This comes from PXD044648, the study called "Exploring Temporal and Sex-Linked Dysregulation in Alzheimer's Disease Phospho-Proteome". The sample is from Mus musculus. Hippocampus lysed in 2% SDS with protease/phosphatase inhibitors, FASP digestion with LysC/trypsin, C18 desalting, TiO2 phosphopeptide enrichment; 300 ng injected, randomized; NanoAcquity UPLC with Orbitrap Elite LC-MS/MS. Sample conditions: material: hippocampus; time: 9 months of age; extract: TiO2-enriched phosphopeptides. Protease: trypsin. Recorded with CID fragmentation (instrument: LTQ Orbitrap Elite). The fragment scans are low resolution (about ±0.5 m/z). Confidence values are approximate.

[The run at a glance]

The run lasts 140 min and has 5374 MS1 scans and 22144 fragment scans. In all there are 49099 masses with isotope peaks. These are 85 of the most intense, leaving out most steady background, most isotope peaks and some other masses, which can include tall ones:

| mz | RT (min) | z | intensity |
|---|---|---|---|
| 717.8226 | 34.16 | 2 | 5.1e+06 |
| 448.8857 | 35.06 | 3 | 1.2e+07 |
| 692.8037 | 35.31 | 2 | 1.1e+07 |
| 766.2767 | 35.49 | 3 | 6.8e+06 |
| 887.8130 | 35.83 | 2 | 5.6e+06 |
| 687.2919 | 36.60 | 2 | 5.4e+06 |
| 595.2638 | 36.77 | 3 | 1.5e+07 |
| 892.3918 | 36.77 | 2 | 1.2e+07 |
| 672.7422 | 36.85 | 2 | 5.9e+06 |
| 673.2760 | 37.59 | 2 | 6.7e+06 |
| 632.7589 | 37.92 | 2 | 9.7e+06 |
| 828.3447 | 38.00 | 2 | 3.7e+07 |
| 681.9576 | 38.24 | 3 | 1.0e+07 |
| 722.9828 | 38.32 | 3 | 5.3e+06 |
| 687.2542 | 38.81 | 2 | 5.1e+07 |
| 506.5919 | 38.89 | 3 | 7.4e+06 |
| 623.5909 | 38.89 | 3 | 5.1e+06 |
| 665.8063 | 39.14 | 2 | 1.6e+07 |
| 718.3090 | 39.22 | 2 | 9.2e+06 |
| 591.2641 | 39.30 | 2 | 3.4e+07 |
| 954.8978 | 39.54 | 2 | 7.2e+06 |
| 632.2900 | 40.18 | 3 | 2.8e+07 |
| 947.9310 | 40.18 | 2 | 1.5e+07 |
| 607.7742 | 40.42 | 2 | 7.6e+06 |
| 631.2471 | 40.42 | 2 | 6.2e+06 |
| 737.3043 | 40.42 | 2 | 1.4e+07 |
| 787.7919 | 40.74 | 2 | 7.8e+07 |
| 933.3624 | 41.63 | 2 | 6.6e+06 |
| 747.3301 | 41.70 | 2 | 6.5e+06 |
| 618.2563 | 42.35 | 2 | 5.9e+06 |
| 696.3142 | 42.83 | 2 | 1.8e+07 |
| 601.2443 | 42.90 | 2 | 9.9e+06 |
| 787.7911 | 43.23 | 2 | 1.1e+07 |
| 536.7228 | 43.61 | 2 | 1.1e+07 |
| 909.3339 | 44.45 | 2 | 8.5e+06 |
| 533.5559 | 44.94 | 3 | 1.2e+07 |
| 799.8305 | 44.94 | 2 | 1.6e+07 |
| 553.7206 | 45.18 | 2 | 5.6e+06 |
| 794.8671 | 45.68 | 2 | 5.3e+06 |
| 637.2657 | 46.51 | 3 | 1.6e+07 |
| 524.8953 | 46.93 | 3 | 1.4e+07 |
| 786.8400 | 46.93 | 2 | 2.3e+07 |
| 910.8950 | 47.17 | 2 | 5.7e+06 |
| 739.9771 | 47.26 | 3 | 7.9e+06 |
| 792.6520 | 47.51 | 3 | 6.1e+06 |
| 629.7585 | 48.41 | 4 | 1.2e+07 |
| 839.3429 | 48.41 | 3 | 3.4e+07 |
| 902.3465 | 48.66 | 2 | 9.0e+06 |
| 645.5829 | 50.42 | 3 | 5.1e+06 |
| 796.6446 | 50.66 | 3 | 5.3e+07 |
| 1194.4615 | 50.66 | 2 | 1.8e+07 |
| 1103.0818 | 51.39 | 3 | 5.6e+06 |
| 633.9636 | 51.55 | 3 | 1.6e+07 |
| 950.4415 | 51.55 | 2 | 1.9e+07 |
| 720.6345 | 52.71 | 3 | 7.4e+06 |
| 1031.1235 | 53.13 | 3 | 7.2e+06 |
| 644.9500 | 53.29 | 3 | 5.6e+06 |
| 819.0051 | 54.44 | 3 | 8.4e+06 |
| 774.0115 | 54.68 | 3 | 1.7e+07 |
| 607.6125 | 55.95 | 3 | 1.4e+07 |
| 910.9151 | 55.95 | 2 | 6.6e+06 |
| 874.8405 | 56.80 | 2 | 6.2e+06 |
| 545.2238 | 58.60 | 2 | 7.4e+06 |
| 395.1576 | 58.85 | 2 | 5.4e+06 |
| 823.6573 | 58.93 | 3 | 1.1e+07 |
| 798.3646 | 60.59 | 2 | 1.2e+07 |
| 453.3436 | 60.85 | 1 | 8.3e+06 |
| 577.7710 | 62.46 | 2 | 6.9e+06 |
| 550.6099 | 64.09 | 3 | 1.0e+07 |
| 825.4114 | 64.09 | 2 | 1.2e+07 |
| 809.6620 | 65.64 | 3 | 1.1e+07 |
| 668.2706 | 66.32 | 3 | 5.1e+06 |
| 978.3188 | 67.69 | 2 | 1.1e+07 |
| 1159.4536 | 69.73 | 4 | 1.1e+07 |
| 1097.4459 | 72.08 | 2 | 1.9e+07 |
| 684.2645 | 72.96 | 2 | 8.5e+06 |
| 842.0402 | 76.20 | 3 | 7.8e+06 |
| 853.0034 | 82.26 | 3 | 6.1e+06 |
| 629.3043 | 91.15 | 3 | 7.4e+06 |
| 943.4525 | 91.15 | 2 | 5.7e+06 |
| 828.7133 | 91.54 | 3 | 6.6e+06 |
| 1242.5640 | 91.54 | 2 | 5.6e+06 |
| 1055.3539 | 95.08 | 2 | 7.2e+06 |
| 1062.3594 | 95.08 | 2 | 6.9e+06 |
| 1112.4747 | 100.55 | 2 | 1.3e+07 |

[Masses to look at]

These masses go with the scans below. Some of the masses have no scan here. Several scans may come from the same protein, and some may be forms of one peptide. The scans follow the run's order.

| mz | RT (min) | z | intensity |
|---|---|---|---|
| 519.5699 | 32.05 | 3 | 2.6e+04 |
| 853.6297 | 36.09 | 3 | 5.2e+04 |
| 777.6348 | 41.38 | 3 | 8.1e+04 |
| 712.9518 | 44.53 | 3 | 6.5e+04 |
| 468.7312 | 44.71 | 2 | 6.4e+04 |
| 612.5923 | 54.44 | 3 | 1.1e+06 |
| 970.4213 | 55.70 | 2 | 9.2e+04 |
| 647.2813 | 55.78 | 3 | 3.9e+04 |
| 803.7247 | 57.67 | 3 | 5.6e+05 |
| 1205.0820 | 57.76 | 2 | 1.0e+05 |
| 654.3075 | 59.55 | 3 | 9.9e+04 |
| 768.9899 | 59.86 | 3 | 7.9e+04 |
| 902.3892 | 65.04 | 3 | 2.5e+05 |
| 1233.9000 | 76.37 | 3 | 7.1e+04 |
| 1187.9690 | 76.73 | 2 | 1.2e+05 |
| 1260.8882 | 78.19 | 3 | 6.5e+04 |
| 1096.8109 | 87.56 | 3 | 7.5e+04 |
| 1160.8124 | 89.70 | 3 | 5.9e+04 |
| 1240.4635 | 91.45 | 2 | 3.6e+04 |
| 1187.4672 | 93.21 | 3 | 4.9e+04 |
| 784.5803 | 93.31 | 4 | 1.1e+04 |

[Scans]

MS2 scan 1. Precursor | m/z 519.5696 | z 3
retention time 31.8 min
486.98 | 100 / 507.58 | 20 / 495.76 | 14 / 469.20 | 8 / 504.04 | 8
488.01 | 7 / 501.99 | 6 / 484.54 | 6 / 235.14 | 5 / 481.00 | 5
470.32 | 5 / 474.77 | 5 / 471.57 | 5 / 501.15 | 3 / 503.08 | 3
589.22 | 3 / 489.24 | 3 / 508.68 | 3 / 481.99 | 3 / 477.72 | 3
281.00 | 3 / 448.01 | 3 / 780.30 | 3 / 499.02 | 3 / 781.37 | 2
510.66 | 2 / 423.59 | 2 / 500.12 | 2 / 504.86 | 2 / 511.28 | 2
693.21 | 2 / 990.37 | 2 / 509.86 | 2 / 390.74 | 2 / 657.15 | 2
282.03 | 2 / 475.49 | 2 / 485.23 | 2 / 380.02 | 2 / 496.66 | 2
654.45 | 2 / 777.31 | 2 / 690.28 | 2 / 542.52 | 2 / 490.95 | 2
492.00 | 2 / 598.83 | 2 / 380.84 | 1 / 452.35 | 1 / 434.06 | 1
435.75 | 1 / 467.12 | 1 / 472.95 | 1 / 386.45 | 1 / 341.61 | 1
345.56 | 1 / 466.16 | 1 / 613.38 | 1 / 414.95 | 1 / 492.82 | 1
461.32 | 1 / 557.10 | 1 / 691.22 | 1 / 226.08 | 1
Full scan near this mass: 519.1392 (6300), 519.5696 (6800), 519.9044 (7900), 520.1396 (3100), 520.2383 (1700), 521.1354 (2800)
Possible peptides: {"RTSEDTSS[Phospho]GSPPKK": 0.70, "RTSEDTSSGS[Phospho]PPKK": 0.30}
These differ only in where the modification sits.
From: Apoptosis inhibitor 5 (Api5, O35841)
Fragment ions under the best match:
235.14,y4++
423.59,b8-H3PO4++
469.20,y4
486.98,parent-H3PO4+++
495.76,b10-H3PO4++
501.15,b9++
589.22,b5
780.30,y7
990.37,b10-H3PO4

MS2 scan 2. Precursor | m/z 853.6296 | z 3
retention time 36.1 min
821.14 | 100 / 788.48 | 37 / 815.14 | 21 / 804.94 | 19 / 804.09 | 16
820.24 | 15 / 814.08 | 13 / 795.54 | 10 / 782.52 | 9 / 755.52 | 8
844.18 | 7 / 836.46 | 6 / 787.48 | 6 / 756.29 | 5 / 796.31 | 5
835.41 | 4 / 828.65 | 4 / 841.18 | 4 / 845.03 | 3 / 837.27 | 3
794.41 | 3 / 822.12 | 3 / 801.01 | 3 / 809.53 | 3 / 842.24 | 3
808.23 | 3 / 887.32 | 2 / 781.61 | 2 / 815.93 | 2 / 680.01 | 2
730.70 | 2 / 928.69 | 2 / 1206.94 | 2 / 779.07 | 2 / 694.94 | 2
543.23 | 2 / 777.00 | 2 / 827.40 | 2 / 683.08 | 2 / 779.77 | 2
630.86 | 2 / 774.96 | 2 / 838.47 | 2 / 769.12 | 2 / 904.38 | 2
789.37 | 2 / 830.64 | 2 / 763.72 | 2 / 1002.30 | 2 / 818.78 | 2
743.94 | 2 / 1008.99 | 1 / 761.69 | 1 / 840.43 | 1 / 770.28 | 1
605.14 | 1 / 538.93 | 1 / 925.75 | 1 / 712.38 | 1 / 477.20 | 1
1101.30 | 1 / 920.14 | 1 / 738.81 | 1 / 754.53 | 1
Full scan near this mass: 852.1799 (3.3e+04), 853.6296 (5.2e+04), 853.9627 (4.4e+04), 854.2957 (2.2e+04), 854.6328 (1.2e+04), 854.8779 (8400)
Possible peptides: {"ASLRDS[Phospho]GHGDS[Phospho]DQADS[Phospho]DQDTNK": 0.60, "AS[Phospho]LRDS[Phospho]GHGDSDQADS[Phospho]DQDTNK": 0.15, "AS[Phospho]LRDSGHGDS[Phospho]DQADS[Phospho]DQDTNK": 0.10}
These differ only in where the modification sits.
From: Protocadherin 17 (Pcdh17, Q5HZI5)
Fragment ions under the best match:
680.01,b12++
804.94,b21+++
821.14,parent-H3PO4+++
928.69,b17-H3PO4++
1206.94,b21++

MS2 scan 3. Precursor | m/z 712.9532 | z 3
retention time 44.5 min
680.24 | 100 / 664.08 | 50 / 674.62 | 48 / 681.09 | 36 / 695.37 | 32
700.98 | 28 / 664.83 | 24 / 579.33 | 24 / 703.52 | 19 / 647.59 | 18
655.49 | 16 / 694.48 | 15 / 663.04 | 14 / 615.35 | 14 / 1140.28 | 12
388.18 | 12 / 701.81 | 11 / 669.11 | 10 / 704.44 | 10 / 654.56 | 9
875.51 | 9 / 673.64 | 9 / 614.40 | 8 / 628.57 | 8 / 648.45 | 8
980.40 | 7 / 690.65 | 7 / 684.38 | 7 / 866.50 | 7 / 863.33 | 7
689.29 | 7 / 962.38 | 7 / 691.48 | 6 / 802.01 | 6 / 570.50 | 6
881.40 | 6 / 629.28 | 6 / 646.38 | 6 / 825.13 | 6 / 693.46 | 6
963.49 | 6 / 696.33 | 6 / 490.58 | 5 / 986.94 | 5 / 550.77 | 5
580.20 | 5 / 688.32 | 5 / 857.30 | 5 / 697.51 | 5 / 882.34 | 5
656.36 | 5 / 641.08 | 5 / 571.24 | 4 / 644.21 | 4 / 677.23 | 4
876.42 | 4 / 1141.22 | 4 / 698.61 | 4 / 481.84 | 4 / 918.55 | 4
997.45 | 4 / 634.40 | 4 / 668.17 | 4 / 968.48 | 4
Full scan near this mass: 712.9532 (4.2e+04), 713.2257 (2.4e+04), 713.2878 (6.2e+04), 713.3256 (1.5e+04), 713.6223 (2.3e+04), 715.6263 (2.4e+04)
Possible peptides: {"EDSRTEYVC[Carbamidomethyl]DS[Phospho]PTEGPSK": 0.85, "another sequence or form": 0.15}
From: Vezatin (Vezt, Q3ZK22)
Fragment ions:
388.18,y4
579.33,y10++
628.57,b10++ or y11++
663.04,b11-H3PO4++
680.24,parent-H3PO4+++
863.33,b7-H2O
875.51,b14++
881.40,b7
962.38,b8-H2O
980.40,b8
997.45,y9
1140.28,b9 or y10-NH3

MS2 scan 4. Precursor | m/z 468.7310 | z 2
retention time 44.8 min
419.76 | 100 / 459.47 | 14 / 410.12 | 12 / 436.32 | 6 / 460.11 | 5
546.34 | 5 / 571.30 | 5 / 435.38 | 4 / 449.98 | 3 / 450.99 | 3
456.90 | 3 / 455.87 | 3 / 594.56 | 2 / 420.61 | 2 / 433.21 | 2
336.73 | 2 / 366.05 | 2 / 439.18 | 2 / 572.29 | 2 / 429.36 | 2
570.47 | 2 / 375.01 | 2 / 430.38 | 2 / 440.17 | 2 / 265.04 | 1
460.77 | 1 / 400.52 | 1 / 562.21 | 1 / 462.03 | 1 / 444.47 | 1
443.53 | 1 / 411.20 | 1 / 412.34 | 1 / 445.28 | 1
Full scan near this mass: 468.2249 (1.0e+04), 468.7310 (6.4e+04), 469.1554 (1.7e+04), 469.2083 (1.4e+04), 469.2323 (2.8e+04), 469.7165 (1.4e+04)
Possible peptides: unidentified

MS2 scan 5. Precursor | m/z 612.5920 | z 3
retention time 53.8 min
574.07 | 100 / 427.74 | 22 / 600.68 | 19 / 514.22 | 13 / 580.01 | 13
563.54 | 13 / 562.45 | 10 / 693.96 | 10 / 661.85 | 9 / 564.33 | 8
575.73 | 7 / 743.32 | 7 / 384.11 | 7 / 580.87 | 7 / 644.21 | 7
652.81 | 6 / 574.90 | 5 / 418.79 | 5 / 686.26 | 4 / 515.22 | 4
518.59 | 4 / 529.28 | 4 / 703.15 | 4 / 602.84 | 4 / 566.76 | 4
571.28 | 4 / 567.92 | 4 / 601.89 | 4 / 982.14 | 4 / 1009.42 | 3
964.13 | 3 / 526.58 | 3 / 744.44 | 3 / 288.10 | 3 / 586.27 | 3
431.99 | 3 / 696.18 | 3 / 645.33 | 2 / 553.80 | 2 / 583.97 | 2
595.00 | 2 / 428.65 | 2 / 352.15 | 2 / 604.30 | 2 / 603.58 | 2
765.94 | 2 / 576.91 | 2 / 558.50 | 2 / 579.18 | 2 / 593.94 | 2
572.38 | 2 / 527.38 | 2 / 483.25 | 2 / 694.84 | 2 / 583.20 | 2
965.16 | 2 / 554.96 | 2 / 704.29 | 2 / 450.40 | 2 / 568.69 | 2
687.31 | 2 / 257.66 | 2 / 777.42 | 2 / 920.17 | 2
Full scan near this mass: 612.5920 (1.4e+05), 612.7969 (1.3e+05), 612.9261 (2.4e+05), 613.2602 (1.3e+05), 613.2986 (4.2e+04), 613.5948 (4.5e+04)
Possible peptides: {"S[Phospho]PSPPPDGS[Phospho]PAATPEIR": 0.40, "SPS[Phospho]PPPDGS[Phospho]PAATPEIR": 0.35, "S[Phospho]PS[Phospho]PPPDGSPAATPEIR": 0.15}
These differ only in where the modification sits.
From: Myc box-dependent-interacting protein 1 (Bin1, O08539)
Fragment ions under the best match:
288.10,y2
352.15,b3
427.74,y8++
514.22,y4
515.22,y4 M+1
562.45,b12-H3PO4++
575.73,b11++
580.01,parent-H3PO4+++
661.85,b13++
686.26,y6
687.31,y6 M+1
693.96,y14-H3PO4++

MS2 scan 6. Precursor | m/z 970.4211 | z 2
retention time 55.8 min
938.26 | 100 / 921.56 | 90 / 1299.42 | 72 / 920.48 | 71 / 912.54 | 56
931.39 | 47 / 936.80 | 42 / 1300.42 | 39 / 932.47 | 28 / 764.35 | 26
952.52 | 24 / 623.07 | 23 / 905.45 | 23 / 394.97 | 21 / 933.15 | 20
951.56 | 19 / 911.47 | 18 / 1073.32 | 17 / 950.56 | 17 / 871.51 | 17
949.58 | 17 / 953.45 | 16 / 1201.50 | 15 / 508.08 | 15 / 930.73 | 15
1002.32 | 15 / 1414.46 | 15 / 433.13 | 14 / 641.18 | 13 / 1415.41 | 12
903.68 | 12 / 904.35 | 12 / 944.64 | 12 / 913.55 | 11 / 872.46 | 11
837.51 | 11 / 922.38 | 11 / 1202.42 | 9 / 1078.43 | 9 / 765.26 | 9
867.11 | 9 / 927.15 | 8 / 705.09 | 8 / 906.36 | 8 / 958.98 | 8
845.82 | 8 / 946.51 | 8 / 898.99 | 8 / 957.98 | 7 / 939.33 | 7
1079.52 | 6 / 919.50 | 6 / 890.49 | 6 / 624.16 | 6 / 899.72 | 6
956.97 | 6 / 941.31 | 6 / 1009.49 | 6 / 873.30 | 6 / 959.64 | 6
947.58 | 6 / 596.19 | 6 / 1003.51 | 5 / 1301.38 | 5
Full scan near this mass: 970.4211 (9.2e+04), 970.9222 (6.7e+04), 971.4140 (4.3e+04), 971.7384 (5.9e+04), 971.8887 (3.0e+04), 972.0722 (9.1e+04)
Possible peptides: {"EPADLDPEAAS[Phospho]PAYSQAK": 0.98}
From: Isoform 6 of Unconventional myosin-XVIIIa (Myo18a, Q9JMH9-6)
Fragment ions:
394.97,b4-H2O
433.13,y4
508.08,b5-H2O
596.19,y5
623.07,b6-H2O
641.18,b6
764.35,y7 or y14++
867.11,b8
904.35,y9-H3PO4
921.56,parent-H3PO4++
931.39,y8
932.47,y8 M+1
938.26,b9
939.33,b9 M+1
1002.32,y9
1003.51,y9 M+1
1009.49,b10
1073.32,y10
1078.43,b11-H3PO4
1079.52,b11-H3PO4 M+1
1201.50,y12-H3PO4
1202.42,y11
1299.42,y12
1300.42,y12 M+1
1414.46,y13
1415.41,y13 M+1

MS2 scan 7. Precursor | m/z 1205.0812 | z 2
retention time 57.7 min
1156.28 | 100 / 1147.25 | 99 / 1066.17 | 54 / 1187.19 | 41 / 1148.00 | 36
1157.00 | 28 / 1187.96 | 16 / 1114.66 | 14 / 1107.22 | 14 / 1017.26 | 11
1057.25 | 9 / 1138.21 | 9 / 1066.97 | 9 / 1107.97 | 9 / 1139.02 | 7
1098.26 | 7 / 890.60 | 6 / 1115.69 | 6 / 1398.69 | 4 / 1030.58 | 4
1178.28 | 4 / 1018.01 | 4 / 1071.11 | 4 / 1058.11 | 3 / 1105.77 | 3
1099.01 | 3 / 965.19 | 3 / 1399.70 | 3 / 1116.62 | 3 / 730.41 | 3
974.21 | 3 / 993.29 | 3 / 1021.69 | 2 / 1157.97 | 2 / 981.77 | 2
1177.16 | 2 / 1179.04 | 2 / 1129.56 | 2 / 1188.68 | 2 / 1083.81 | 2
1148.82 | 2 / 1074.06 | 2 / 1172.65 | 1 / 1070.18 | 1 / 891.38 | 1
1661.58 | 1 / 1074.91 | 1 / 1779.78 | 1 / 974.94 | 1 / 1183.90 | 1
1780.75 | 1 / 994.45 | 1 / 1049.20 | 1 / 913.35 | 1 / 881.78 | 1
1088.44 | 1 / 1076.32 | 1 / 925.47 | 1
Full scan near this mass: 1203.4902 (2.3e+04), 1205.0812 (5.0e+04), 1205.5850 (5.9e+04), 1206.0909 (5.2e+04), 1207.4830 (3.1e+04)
Possible peptides: {"T[Phospho]PALS[Phospho]PQRPLTTQQPQSGTLK": 0.90}
From: Synapsin-2 (Syn2, Q64332)
Fragment ions:
730.41,y7
890.60,y16++
913.35,b8-H3PO4
974.21,y17++
981.77,y18-H3PO4++
993.29,b8-H2O
1017.26,y19-H3PO4++
1021.69,y18-H2O++
1030.58,y18++
1057.25,y19-H2O++
1066.17,y19++
1105.77,y20-H2O++
1114.66,y20++
1156.28,parent-H3PO4++
1398.69,y13
1399.70,y13 M+1

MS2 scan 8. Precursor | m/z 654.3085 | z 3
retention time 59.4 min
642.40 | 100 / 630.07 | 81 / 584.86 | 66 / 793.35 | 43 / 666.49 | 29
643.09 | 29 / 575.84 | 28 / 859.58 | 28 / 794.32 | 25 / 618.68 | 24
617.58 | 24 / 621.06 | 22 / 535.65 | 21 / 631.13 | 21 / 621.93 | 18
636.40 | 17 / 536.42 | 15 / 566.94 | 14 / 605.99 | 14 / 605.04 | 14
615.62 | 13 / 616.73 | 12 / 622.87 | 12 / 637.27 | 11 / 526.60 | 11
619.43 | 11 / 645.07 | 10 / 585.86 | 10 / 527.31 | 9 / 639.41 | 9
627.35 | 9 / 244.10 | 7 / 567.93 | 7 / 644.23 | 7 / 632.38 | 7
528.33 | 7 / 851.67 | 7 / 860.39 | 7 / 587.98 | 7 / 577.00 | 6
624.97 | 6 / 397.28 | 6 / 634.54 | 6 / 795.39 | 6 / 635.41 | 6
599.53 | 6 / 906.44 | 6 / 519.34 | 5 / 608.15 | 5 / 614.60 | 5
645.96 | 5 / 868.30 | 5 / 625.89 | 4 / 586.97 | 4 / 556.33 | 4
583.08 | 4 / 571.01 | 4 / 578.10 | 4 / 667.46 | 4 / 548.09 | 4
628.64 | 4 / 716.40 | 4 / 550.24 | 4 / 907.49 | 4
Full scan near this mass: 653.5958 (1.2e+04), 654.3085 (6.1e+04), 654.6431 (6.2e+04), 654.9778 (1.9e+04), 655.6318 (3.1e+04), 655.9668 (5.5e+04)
Possible peptides: {"VRS[Phospho]PPSYSTLYPSSDPK": 0.35, "VRSPPSYS[Phospho]TLYPSSDPK": 0.30, "VRSPPS[Phospho]YSTLYPSSDPK": 0.25}
These differ only in where the modification sits.
From: Synaptopodin (Synpo, Q8CC35)
Fragment ions under the best match:
244.10,y2
575.84,b10-H2O++
584.86,b10++
617.58,b11-H3PO4++
666.49,b11++
793.35,y7
794.32,y7 M+1
859.58,b15++
906.44,y8
907.49,y8 M+1

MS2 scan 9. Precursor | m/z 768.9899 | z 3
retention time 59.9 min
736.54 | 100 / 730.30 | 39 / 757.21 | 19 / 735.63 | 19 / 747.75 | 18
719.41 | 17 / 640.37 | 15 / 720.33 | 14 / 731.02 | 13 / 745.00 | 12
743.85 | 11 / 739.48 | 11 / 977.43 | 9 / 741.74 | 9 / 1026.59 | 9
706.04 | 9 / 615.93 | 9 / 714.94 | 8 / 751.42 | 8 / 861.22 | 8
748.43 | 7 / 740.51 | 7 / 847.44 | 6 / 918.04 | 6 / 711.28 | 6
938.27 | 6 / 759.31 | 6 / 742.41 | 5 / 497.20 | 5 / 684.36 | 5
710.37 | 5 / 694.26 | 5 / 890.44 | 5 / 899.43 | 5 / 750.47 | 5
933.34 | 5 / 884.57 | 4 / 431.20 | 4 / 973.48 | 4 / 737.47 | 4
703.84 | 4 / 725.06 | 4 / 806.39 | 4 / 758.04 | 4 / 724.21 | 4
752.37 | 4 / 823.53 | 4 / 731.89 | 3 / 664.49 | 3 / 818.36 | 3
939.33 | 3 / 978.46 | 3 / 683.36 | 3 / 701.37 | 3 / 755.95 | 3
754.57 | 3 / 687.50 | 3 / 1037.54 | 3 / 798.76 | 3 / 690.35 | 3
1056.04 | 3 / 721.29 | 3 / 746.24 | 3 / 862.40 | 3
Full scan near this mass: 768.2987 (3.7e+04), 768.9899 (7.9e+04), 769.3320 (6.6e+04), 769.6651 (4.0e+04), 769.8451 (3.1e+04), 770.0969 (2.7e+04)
Possible peptides: {"HGTDLWIDSM[Oxidation]NSAPSHS[Phospho]PEK": 0.75, "HGTDLWIDSM[Oxidation]NSAPS[Phospho]HSPEK": 0.15}
These differ only in where the modification sits.
From: ADP-ribosylation factor GTPase-activating protein 2 (Arfgap2, Q99K28)
Fragment ions under the best match:
684.36,y12++
710.37,b6
736.54,parent-H3PO4+++
741.74,y13++
823.53,b7
861.22,y7
862.40,y7 M+1
918.04,b17-H3PO4++
1056.04,y18++

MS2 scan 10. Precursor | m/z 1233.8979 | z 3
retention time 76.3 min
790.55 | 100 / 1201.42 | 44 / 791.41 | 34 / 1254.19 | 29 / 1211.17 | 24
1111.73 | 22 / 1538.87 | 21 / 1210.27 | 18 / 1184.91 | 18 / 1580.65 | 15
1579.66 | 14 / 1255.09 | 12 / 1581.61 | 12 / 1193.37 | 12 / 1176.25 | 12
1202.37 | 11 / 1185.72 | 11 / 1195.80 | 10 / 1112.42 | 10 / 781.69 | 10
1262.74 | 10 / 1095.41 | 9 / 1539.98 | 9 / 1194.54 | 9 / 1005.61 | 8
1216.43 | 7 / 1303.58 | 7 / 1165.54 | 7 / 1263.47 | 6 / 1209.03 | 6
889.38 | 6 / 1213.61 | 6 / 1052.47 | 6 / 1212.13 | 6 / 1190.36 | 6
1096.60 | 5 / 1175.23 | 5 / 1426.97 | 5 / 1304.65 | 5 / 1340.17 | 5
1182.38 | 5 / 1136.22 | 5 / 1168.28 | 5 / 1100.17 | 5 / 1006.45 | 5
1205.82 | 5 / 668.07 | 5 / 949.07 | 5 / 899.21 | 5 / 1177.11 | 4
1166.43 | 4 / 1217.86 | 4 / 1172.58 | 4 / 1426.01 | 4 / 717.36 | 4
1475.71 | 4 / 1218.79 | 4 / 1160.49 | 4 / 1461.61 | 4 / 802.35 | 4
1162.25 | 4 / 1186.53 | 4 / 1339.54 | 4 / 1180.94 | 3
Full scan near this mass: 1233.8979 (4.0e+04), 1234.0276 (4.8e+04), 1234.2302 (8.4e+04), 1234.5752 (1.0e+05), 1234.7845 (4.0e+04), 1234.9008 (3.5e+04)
Possible peptides: {"SPSANS[Phospho]PQSSAVSPTPDITSEPPGYIYSSNFHAVK": 0.40, "S[Phospho]PSANSPQSSAVSPTPDITSEPPGYIYSSNFHAVK": 0.35, "SPS[Phospho]ANSPQSSAVSPTPDITSEPPGYIYSSNFHAVK": 0.10}
These differ only in where the modification sits.
From: Sorbin and SH3 domain-containing protein 1 (Sorbs1, Q62417)
Fragment ions under the best match:
790.55,y14++
802.35,y7
889.38,y8
949.07,y17++
1052.47,y9
1095.41,b12-H3PO4
1096.60,b12-H3PO4 M+1
1111.73,y20++
1162.25,y21++
1193.37,b12
1194.54,b12 M+1
1201.42,parent-H3PO4+++
1254.19,y23++
1263.47,b13-NH3
1303.58,y24++
1461.61,b15-NH3
1538.87,y29++
1579.66,y14
1580.65,y14 M+1

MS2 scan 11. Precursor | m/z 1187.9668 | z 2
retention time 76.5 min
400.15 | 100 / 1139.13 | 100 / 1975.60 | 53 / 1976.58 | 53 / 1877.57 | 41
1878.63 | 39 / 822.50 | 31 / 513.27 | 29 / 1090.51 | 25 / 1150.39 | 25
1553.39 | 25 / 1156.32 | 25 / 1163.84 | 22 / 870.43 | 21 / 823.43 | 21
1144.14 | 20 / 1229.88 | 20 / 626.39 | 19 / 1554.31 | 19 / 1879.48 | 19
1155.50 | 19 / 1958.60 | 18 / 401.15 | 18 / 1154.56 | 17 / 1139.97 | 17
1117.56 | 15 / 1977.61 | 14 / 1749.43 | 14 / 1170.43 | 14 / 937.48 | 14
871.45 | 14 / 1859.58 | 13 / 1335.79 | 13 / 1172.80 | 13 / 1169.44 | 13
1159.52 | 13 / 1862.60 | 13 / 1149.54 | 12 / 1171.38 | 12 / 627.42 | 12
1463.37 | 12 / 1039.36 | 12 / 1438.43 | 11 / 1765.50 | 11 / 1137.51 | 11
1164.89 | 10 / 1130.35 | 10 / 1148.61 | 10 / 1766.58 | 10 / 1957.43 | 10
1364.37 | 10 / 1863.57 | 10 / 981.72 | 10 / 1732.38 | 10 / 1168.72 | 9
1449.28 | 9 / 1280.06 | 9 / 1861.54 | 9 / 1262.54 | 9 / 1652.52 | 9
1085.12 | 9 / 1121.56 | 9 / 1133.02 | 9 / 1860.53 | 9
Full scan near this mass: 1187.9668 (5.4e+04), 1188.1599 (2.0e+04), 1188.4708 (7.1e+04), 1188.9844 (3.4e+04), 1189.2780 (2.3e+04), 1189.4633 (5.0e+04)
Possible peptides: {"DSALQDT[Phospho]DDS[Phospho]DDDPVLIPGAR": 0.40, "DS[Phospho]ALQDTDDS[Phospho]DDDPVLIPGAR": 0.35, "DS[Phospho]ALQDT[Phospho]DDSDDDPVLIPGAR": 0.15}
These differ only in where the modification sits.
From: DDB1- and CUL4-associated factor 6 (Dcaf6, Q9DC22)
Fragment ions under the best match:
400.15,y4
401.15,y4 M+1
513.27,y5
626.39,y6
822.50,y8
823.43,y8 M+1
937.48,y9
1121.56,y20-H2O++
1130.35,y20++
1139.13,parent-H3PO4++
1149.54,y11-H2O
1438.43,b12
1553.39,b13
1554.31,b13 M+1
1749.43,b15
1862.60,b16
1863.57,b16 M+1
1877.57,b17-H3PO4
1878.63,b17-H3PO4 M+1
1958.60,b17-NH3
1975.60,b17
1976.58,b17 M+1

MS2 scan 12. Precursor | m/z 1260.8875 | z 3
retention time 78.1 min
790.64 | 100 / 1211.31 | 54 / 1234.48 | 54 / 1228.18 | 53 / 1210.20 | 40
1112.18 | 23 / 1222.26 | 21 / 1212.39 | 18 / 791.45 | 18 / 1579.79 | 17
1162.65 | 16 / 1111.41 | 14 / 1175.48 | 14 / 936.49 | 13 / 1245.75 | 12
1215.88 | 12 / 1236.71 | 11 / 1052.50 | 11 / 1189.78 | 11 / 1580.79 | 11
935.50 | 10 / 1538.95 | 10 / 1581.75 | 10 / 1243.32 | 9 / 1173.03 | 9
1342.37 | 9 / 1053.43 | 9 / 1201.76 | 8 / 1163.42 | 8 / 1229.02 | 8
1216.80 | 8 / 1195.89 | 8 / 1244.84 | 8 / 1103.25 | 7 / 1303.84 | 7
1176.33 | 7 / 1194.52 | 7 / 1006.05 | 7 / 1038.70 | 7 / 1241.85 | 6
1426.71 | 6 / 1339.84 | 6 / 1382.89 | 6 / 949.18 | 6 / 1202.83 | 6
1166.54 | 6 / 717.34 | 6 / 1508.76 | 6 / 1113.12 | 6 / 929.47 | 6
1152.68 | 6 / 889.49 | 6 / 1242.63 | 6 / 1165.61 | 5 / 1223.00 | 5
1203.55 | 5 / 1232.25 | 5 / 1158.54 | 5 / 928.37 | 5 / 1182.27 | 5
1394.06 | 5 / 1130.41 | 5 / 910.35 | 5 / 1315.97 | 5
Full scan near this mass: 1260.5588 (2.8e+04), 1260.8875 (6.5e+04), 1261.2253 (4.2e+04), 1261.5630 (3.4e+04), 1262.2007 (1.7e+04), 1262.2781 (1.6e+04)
Possible peptides: {"S[Phospho]PSANS[Phospho]PQSSAVSPTPDITSEPPGYIYSSN[Deamidated]FHAVK": 0.35, "S[Phospho]PSANS[Phospho]PQSSAVSPTPDITSEPPGYIYSSNFHAVK selected as M+1": 0.20, "S[Phospho]PSANSPQSSAVS[Phospho]PTPDITSEPPGYIYSSNFHAVK selected as M+1": 0.05, "another sequence or form": 0.40}
From: Sorbin and SH3 domain-containing protein 1 (Sorbs1, Q62417), if the peptide is right
Fragment ions under the best match:
929.47,b8
1006.05,y18++
1112.18,y20++
1162.65,y21++
1166.54,y10
1173.03,y33+++
1175.48,b12-H3PO4
1176.33,b12-H3PO4 M+1
1211.31,y22++
1228.18,parent-H3PO4+++
1245.75,y23-H2O++
1339.84,y25++
1342.37,b13-H2O
1426.71,y27++

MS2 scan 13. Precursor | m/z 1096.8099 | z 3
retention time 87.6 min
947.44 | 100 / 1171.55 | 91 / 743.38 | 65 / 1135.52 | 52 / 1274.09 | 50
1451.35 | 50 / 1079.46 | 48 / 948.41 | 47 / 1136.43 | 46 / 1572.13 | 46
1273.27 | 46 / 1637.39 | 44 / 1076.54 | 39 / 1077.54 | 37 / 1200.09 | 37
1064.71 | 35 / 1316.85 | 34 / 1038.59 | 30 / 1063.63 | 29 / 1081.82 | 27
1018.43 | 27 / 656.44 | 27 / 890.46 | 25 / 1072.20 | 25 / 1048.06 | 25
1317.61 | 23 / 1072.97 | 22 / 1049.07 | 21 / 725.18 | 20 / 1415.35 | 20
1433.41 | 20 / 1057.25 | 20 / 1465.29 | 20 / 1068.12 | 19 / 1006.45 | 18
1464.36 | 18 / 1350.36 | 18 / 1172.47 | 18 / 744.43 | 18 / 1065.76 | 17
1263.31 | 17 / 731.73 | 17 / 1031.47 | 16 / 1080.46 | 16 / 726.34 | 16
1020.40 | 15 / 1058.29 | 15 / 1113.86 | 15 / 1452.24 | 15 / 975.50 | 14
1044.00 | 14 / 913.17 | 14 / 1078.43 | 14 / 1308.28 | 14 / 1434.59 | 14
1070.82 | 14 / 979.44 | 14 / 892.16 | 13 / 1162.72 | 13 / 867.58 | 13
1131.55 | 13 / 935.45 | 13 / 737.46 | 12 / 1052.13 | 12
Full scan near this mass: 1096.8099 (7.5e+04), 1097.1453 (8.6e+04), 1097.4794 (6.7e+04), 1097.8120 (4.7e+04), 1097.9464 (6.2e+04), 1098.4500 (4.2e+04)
Possible peptides: {"SAPPAGDEPLAETES[Phospho]ES[Phospho]EAELAGFSPVVDVK": 0.70, "SAPPAGDEPLAET[Phospho]ESES[Phospho]EAELAGFSPVVDVK": 0.10, "SAPPAGDEPLAET[Phospho]ES[Phospho]ESEAELAGFSPVVDVK": 0.10}
These differ only in where the modification sits.
From: Reticulophagy regulator 2 (Retreg2, Q6NS82)
Fragment ions under the best match:
656.44,y6
725.18,b8
743.38,y7
744.43,y7 M+1
890.46,y8
935.45,b10
947.44,y9
948.41,y9 M+1
979.44,b18++
1006.45,b11
1018.43,y10
1079.46,b20++
1131.55,y11
1135.52,b12
1136.43,b12 M+1
1171.55,b22++
1200.09,b23++
1273.27,b24++
1316.85,b25++ or b26-H3PO4++
1415.35,b27++ or b28-H3PO4++
1433.41,y26++
1572.13,b30++

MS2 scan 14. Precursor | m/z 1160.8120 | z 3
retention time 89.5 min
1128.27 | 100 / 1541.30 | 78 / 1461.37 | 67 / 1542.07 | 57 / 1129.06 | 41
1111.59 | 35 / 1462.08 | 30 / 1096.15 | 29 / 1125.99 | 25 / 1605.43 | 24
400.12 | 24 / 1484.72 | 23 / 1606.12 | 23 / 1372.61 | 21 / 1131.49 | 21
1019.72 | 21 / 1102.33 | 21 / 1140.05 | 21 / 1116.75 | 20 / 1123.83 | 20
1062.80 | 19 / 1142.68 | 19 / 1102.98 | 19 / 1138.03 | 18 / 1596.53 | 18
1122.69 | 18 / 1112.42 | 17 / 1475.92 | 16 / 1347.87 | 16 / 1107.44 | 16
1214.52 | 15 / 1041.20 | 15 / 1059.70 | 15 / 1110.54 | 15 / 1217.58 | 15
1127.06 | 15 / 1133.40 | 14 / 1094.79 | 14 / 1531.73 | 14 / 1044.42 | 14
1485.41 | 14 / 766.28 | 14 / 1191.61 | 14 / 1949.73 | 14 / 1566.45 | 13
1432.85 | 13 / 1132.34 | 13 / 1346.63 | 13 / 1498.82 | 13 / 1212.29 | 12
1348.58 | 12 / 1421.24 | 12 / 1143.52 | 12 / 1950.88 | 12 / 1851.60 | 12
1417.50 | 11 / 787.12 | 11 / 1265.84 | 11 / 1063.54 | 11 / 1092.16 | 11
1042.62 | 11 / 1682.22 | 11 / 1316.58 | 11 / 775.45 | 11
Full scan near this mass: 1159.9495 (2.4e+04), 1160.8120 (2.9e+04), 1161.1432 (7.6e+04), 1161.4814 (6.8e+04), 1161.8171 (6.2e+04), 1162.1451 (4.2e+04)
Possible peptides: {"TFTPLPEFEQDEDDGEVTEDS[Phospho]DEDFIQPR": 0.55, "TFTPLPEFEQDEDDGEVT[Phospho]EDSDEDFIQPR": 0.25, "TFT[Phospho]PLPEFEQDEDDGEVTEDSDEDFIQPR": 0.05, "another sequence or form": 0.15}
These differ only in where the modification sits.
From: E3 ubiquitin-protein ligase TRIM33 (Trim33, Q99PP7)
Fragment ions under the best match:
775.45,y6
1019.72,y8
1062.80,b9
1128.27,parent-H3PO4+++
1265.84,y21-H2O++
1461.37,y24++
1475.92,b25-H2O++
1484.72,b25++
1531.73,y12
1541.30,b26++
1566.45,y26++
1596.53,b27-H2O++
1605.43,b27++

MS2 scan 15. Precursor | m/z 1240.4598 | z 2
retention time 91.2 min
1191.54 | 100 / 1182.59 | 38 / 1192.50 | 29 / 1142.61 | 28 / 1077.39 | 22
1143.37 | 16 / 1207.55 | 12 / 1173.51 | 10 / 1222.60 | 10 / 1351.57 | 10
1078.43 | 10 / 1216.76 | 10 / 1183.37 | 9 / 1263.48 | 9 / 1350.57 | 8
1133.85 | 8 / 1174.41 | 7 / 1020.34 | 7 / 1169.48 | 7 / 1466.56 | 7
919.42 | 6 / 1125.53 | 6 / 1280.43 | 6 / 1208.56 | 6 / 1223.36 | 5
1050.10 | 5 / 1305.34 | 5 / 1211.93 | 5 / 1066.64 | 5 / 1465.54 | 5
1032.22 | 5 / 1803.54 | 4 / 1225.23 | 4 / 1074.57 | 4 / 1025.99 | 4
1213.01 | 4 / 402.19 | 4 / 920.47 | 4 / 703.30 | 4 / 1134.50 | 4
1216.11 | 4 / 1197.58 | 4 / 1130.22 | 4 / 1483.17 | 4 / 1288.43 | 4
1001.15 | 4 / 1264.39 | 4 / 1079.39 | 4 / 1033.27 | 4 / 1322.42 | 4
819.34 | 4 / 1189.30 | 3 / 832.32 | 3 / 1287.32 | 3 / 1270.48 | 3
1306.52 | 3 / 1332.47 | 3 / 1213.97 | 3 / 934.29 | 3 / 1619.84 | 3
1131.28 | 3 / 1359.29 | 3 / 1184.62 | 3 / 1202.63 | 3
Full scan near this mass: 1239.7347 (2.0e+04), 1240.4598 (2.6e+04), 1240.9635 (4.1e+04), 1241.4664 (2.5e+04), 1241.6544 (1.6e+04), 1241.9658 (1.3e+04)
Possible peptides: {"SFFT[Phospho]DGS[Phospho]LDSWGTSEDADAPSK": 0.45, "S[Phospho]FFTDGS[Phospho]LDSWGTSEDADAPSK": 0.35, "S[Phospho]FFT[Phospho]DGSLDSWGTSEDADAPSK": 0.10}
These differ only in where the modification sits.
From: Rho GTPase-activating protein 23 (Arhgap23, Q69ZH9)
Fragment ions under the best match:
402.19,y4
703.30,y7
832.32,y8
919.42,y9
920.47,y9 M+1
1020.34,y10
1032.22,b9-H3PO4
1033.27,b9-H3PO4 M+1
1077.39,y11
1078.43,y11 M+1
1130.22,b9
1131.28,b9 M+1
1189.30,a10
1191.54,parent-H3PO4++
1263.48,y12
1264.39,y12 M+1
1305.34,b11-H3PO4
1306.52,b11-H3PO4 M+1
1332.47,y13-H2O
1350.57,y13
1465.54,y14

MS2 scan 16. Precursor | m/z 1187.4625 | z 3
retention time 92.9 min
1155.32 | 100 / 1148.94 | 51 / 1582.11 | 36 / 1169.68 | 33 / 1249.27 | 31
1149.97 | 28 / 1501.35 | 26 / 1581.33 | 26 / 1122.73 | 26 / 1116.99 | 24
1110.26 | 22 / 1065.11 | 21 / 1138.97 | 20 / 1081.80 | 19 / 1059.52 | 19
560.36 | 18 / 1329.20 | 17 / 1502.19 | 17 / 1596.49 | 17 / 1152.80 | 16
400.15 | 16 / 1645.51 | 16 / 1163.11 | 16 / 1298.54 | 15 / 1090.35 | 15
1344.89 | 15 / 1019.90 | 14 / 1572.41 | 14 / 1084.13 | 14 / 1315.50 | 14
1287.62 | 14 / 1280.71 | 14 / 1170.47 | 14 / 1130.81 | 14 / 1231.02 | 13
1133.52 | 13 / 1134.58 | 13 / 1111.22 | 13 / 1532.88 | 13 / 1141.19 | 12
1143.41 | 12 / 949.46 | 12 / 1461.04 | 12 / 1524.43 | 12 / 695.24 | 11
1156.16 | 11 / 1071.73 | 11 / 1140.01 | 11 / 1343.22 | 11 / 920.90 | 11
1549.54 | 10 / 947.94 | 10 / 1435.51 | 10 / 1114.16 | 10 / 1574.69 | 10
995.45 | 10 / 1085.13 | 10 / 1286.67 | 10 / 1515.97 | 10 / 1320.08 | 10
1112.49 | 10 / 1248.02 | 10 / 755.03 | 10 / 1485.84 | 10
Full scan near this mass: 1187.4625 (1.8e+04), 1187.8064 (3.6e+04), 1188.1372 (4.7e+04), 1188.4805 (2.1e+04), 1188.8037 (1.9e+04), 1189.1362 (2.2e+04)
Possible peptides: {"TFT[Phospho]PLPEFEQDEDDGEVTEDS[Phospho]DEDFIQPR": 0.25, "TFT[Phospho]PLPEFEQDEDDGEVT[Phospho]EDSDEDFIQPR": 0.15, "T[Phospho]FTPLPEFEQDEDDGEVTEDS[Phospho]DEDFIQPR": 0.10, "T[Phospho]FTPLPEFEQDEDDGEVT[Phospho]EDSDEDFIQPR": 0.05, "another sequence or form": 0.45}
These differ only in where the modification sits.
From: E3 ubiquitin-protein ligase TRIM33 (Trim33, Q99PP7), if the peptide is right
Fragment ions under the best match:
400.15,y3
995.45,b8-H2O
1081.80,b19-H3PO4++
1130.81,b19++
1138.97,b20-H3PO4++
1287.62,b11-H3PO4
1320.08,b22-H2O++
1329.20,b22++
1461.04,y24++
1524.43,b25++
1581.33,b26++
1645.51,b27++

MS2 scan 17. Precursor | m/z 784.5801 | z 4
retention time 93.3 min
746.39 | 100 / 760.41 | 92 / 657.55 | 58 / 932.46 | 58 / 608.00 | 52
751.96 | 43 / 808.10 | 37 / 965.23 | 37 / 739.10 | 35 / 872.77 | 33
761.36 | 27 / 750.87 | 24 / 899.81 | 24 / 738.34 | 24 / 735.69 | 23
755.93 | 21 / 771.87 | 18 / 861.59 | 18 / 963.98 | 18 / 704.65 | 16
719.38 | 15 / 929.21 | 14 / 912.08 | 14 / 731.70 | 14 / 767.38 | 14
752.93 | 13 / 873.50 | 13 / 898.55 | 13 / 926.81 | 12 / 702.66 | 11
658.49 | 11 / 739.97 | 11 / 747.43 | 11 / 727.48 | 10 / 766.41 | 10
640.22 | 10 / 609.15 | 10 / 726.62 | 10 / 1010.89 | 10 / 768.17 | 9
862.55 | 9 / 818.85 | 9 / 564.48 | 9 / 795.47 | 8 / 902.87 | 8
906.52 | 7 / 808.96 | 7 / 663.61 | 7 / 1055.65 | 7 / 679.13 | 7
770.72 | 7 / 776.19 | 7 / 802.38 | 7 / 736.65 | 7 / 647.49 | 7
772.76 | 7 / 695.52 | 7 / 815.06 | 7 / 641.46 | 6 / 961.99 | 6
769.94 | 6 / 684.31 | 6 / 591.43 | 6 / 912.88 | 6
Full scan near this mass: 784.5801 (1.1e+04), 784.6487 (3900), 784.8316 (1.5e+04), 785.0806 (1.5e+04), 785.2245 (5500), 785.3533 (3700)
Possible peptides: {"DQDS[Phospho]S[Phospho]DDERALEDWVSSETTALPRPR": 0.99}
From: DDB1- and CUL4-associated factor 8 (Dcaf8, Q8N7N5)
Fragment ions:
564.48,y10++
591.43,b10-H3PO4++
608.00,y11++
640.22,b10++
657.55,y12++
760.41,parent-H3PO4++++
769.94,b13-H3PO4++
808.10,b6 or y14++
818.85,b13++
872.77,y15++
912.08,b14++
929.21,y16++

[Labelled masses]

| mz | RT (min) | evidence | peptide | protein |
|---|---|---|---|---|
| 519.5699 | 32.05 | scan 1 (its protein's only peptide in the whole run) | RTSEDTSS[Phospho]GSPPKK (site uncertain) | Api5 (rests on one peptide) |
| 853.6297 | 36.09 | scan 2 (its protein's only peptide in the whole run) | ASLRDS[Phospho]GHGDS[Phospho]DQADS[Phospho]DQDTNK (site uncertain) | Pcdh17 (rests on one peptide) |
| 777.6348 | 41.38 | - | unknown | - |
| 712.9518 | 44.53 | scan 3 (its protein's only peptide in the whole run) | EDSRTEYVC[Carbamidomethyl]DS[Phospho]PTEGPSK | Vezt (rests on one peptide) |
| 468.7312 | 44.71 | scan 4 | unknown | - |
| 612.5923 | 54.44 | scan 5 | S[Phospho]PSPPPDGS[Phospho]PAATPEIR (site uncertain) | Bin1 |
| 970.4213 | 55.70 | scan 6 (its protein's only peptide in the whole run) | EPADLDPEAAS[Phospho]PAYSQAK | Myo18a (rests on one peptide) |
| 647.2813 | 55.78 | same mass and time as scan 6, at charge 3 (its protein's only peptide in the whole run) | EPADLDPEAAS[Phospho]PAYSQAK | Myo18a (rests on one peptide) |
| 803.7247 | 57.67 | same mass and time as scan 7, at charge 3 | T[Phospho]PALS[Phospho]PQRPLTTQQPQSGTLK | Syn2 |
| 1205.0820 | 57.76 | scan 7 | T[Phospho]PALS[Phospho]PQRPLTTQQPQSGTLK | Syn2 |
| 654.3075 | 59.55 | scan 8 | VRS[Phospho]PPSYSTLYPSSDPK (site uncertain) | Synpo |
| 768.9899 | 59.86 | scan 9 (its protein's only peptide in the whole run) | HGTDLWIDSM[Oxidation]NSAPSHS[Phospho]PEK (site uncertain) | Arfgap2 (rests on one peptide) |
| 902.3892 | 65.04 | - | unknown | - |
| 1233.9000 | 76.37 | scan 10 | SPSANS[Phospho]PQSSAVSPTPDITSEPPGYIYSSNFHAVK (site uncertain) | Sorbs1 |
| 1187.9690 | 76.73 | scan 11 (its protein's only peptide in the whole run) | DSALQDT[Phospho]DDS[Phospho]DDDPVLIPGAR (site uncertain) | Dcaf6 (rests on one peptide) |
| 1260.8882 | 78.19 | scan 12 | S[Phospho]PSANS[Phospho]PQSSAVSPTPDITSEPPGYIYSSN[Deamidated]FHAVK (only a guess) | Sorbs1, if the peptide is right |
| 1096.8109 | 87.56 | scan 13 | SAPPAGDEPLAETES[Phospho]ES[Phospho]EAELAGFSPVVDVK (site uncertain) | Retreg2 |
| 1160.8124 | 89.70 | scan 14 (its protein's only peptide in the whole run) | TFTPLPEFEQDEDDGEVTEDS[Phospho]DEDFIQPR (site uncertain) | Trim33 (rests on one peptide) |
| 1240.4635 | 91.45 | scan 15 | SFFT[Phospho]DGS[Phospho]LDSWGTSEDADAPSK (site uncertain) | Arhgap23 |
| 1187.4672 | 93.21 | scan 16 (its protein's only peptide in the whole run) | TFT[Phospho]PLPEFEQDEDDGEVTEDS[Phospho]DEDFIQPR (only a guess) | Trim33, if the peptide is right (rests on one peptide) |
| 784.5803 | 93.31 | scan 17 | DQDS[Phospho]S[Phospho]DDERALEDWVSSETTALPRPR | Dcaf8 |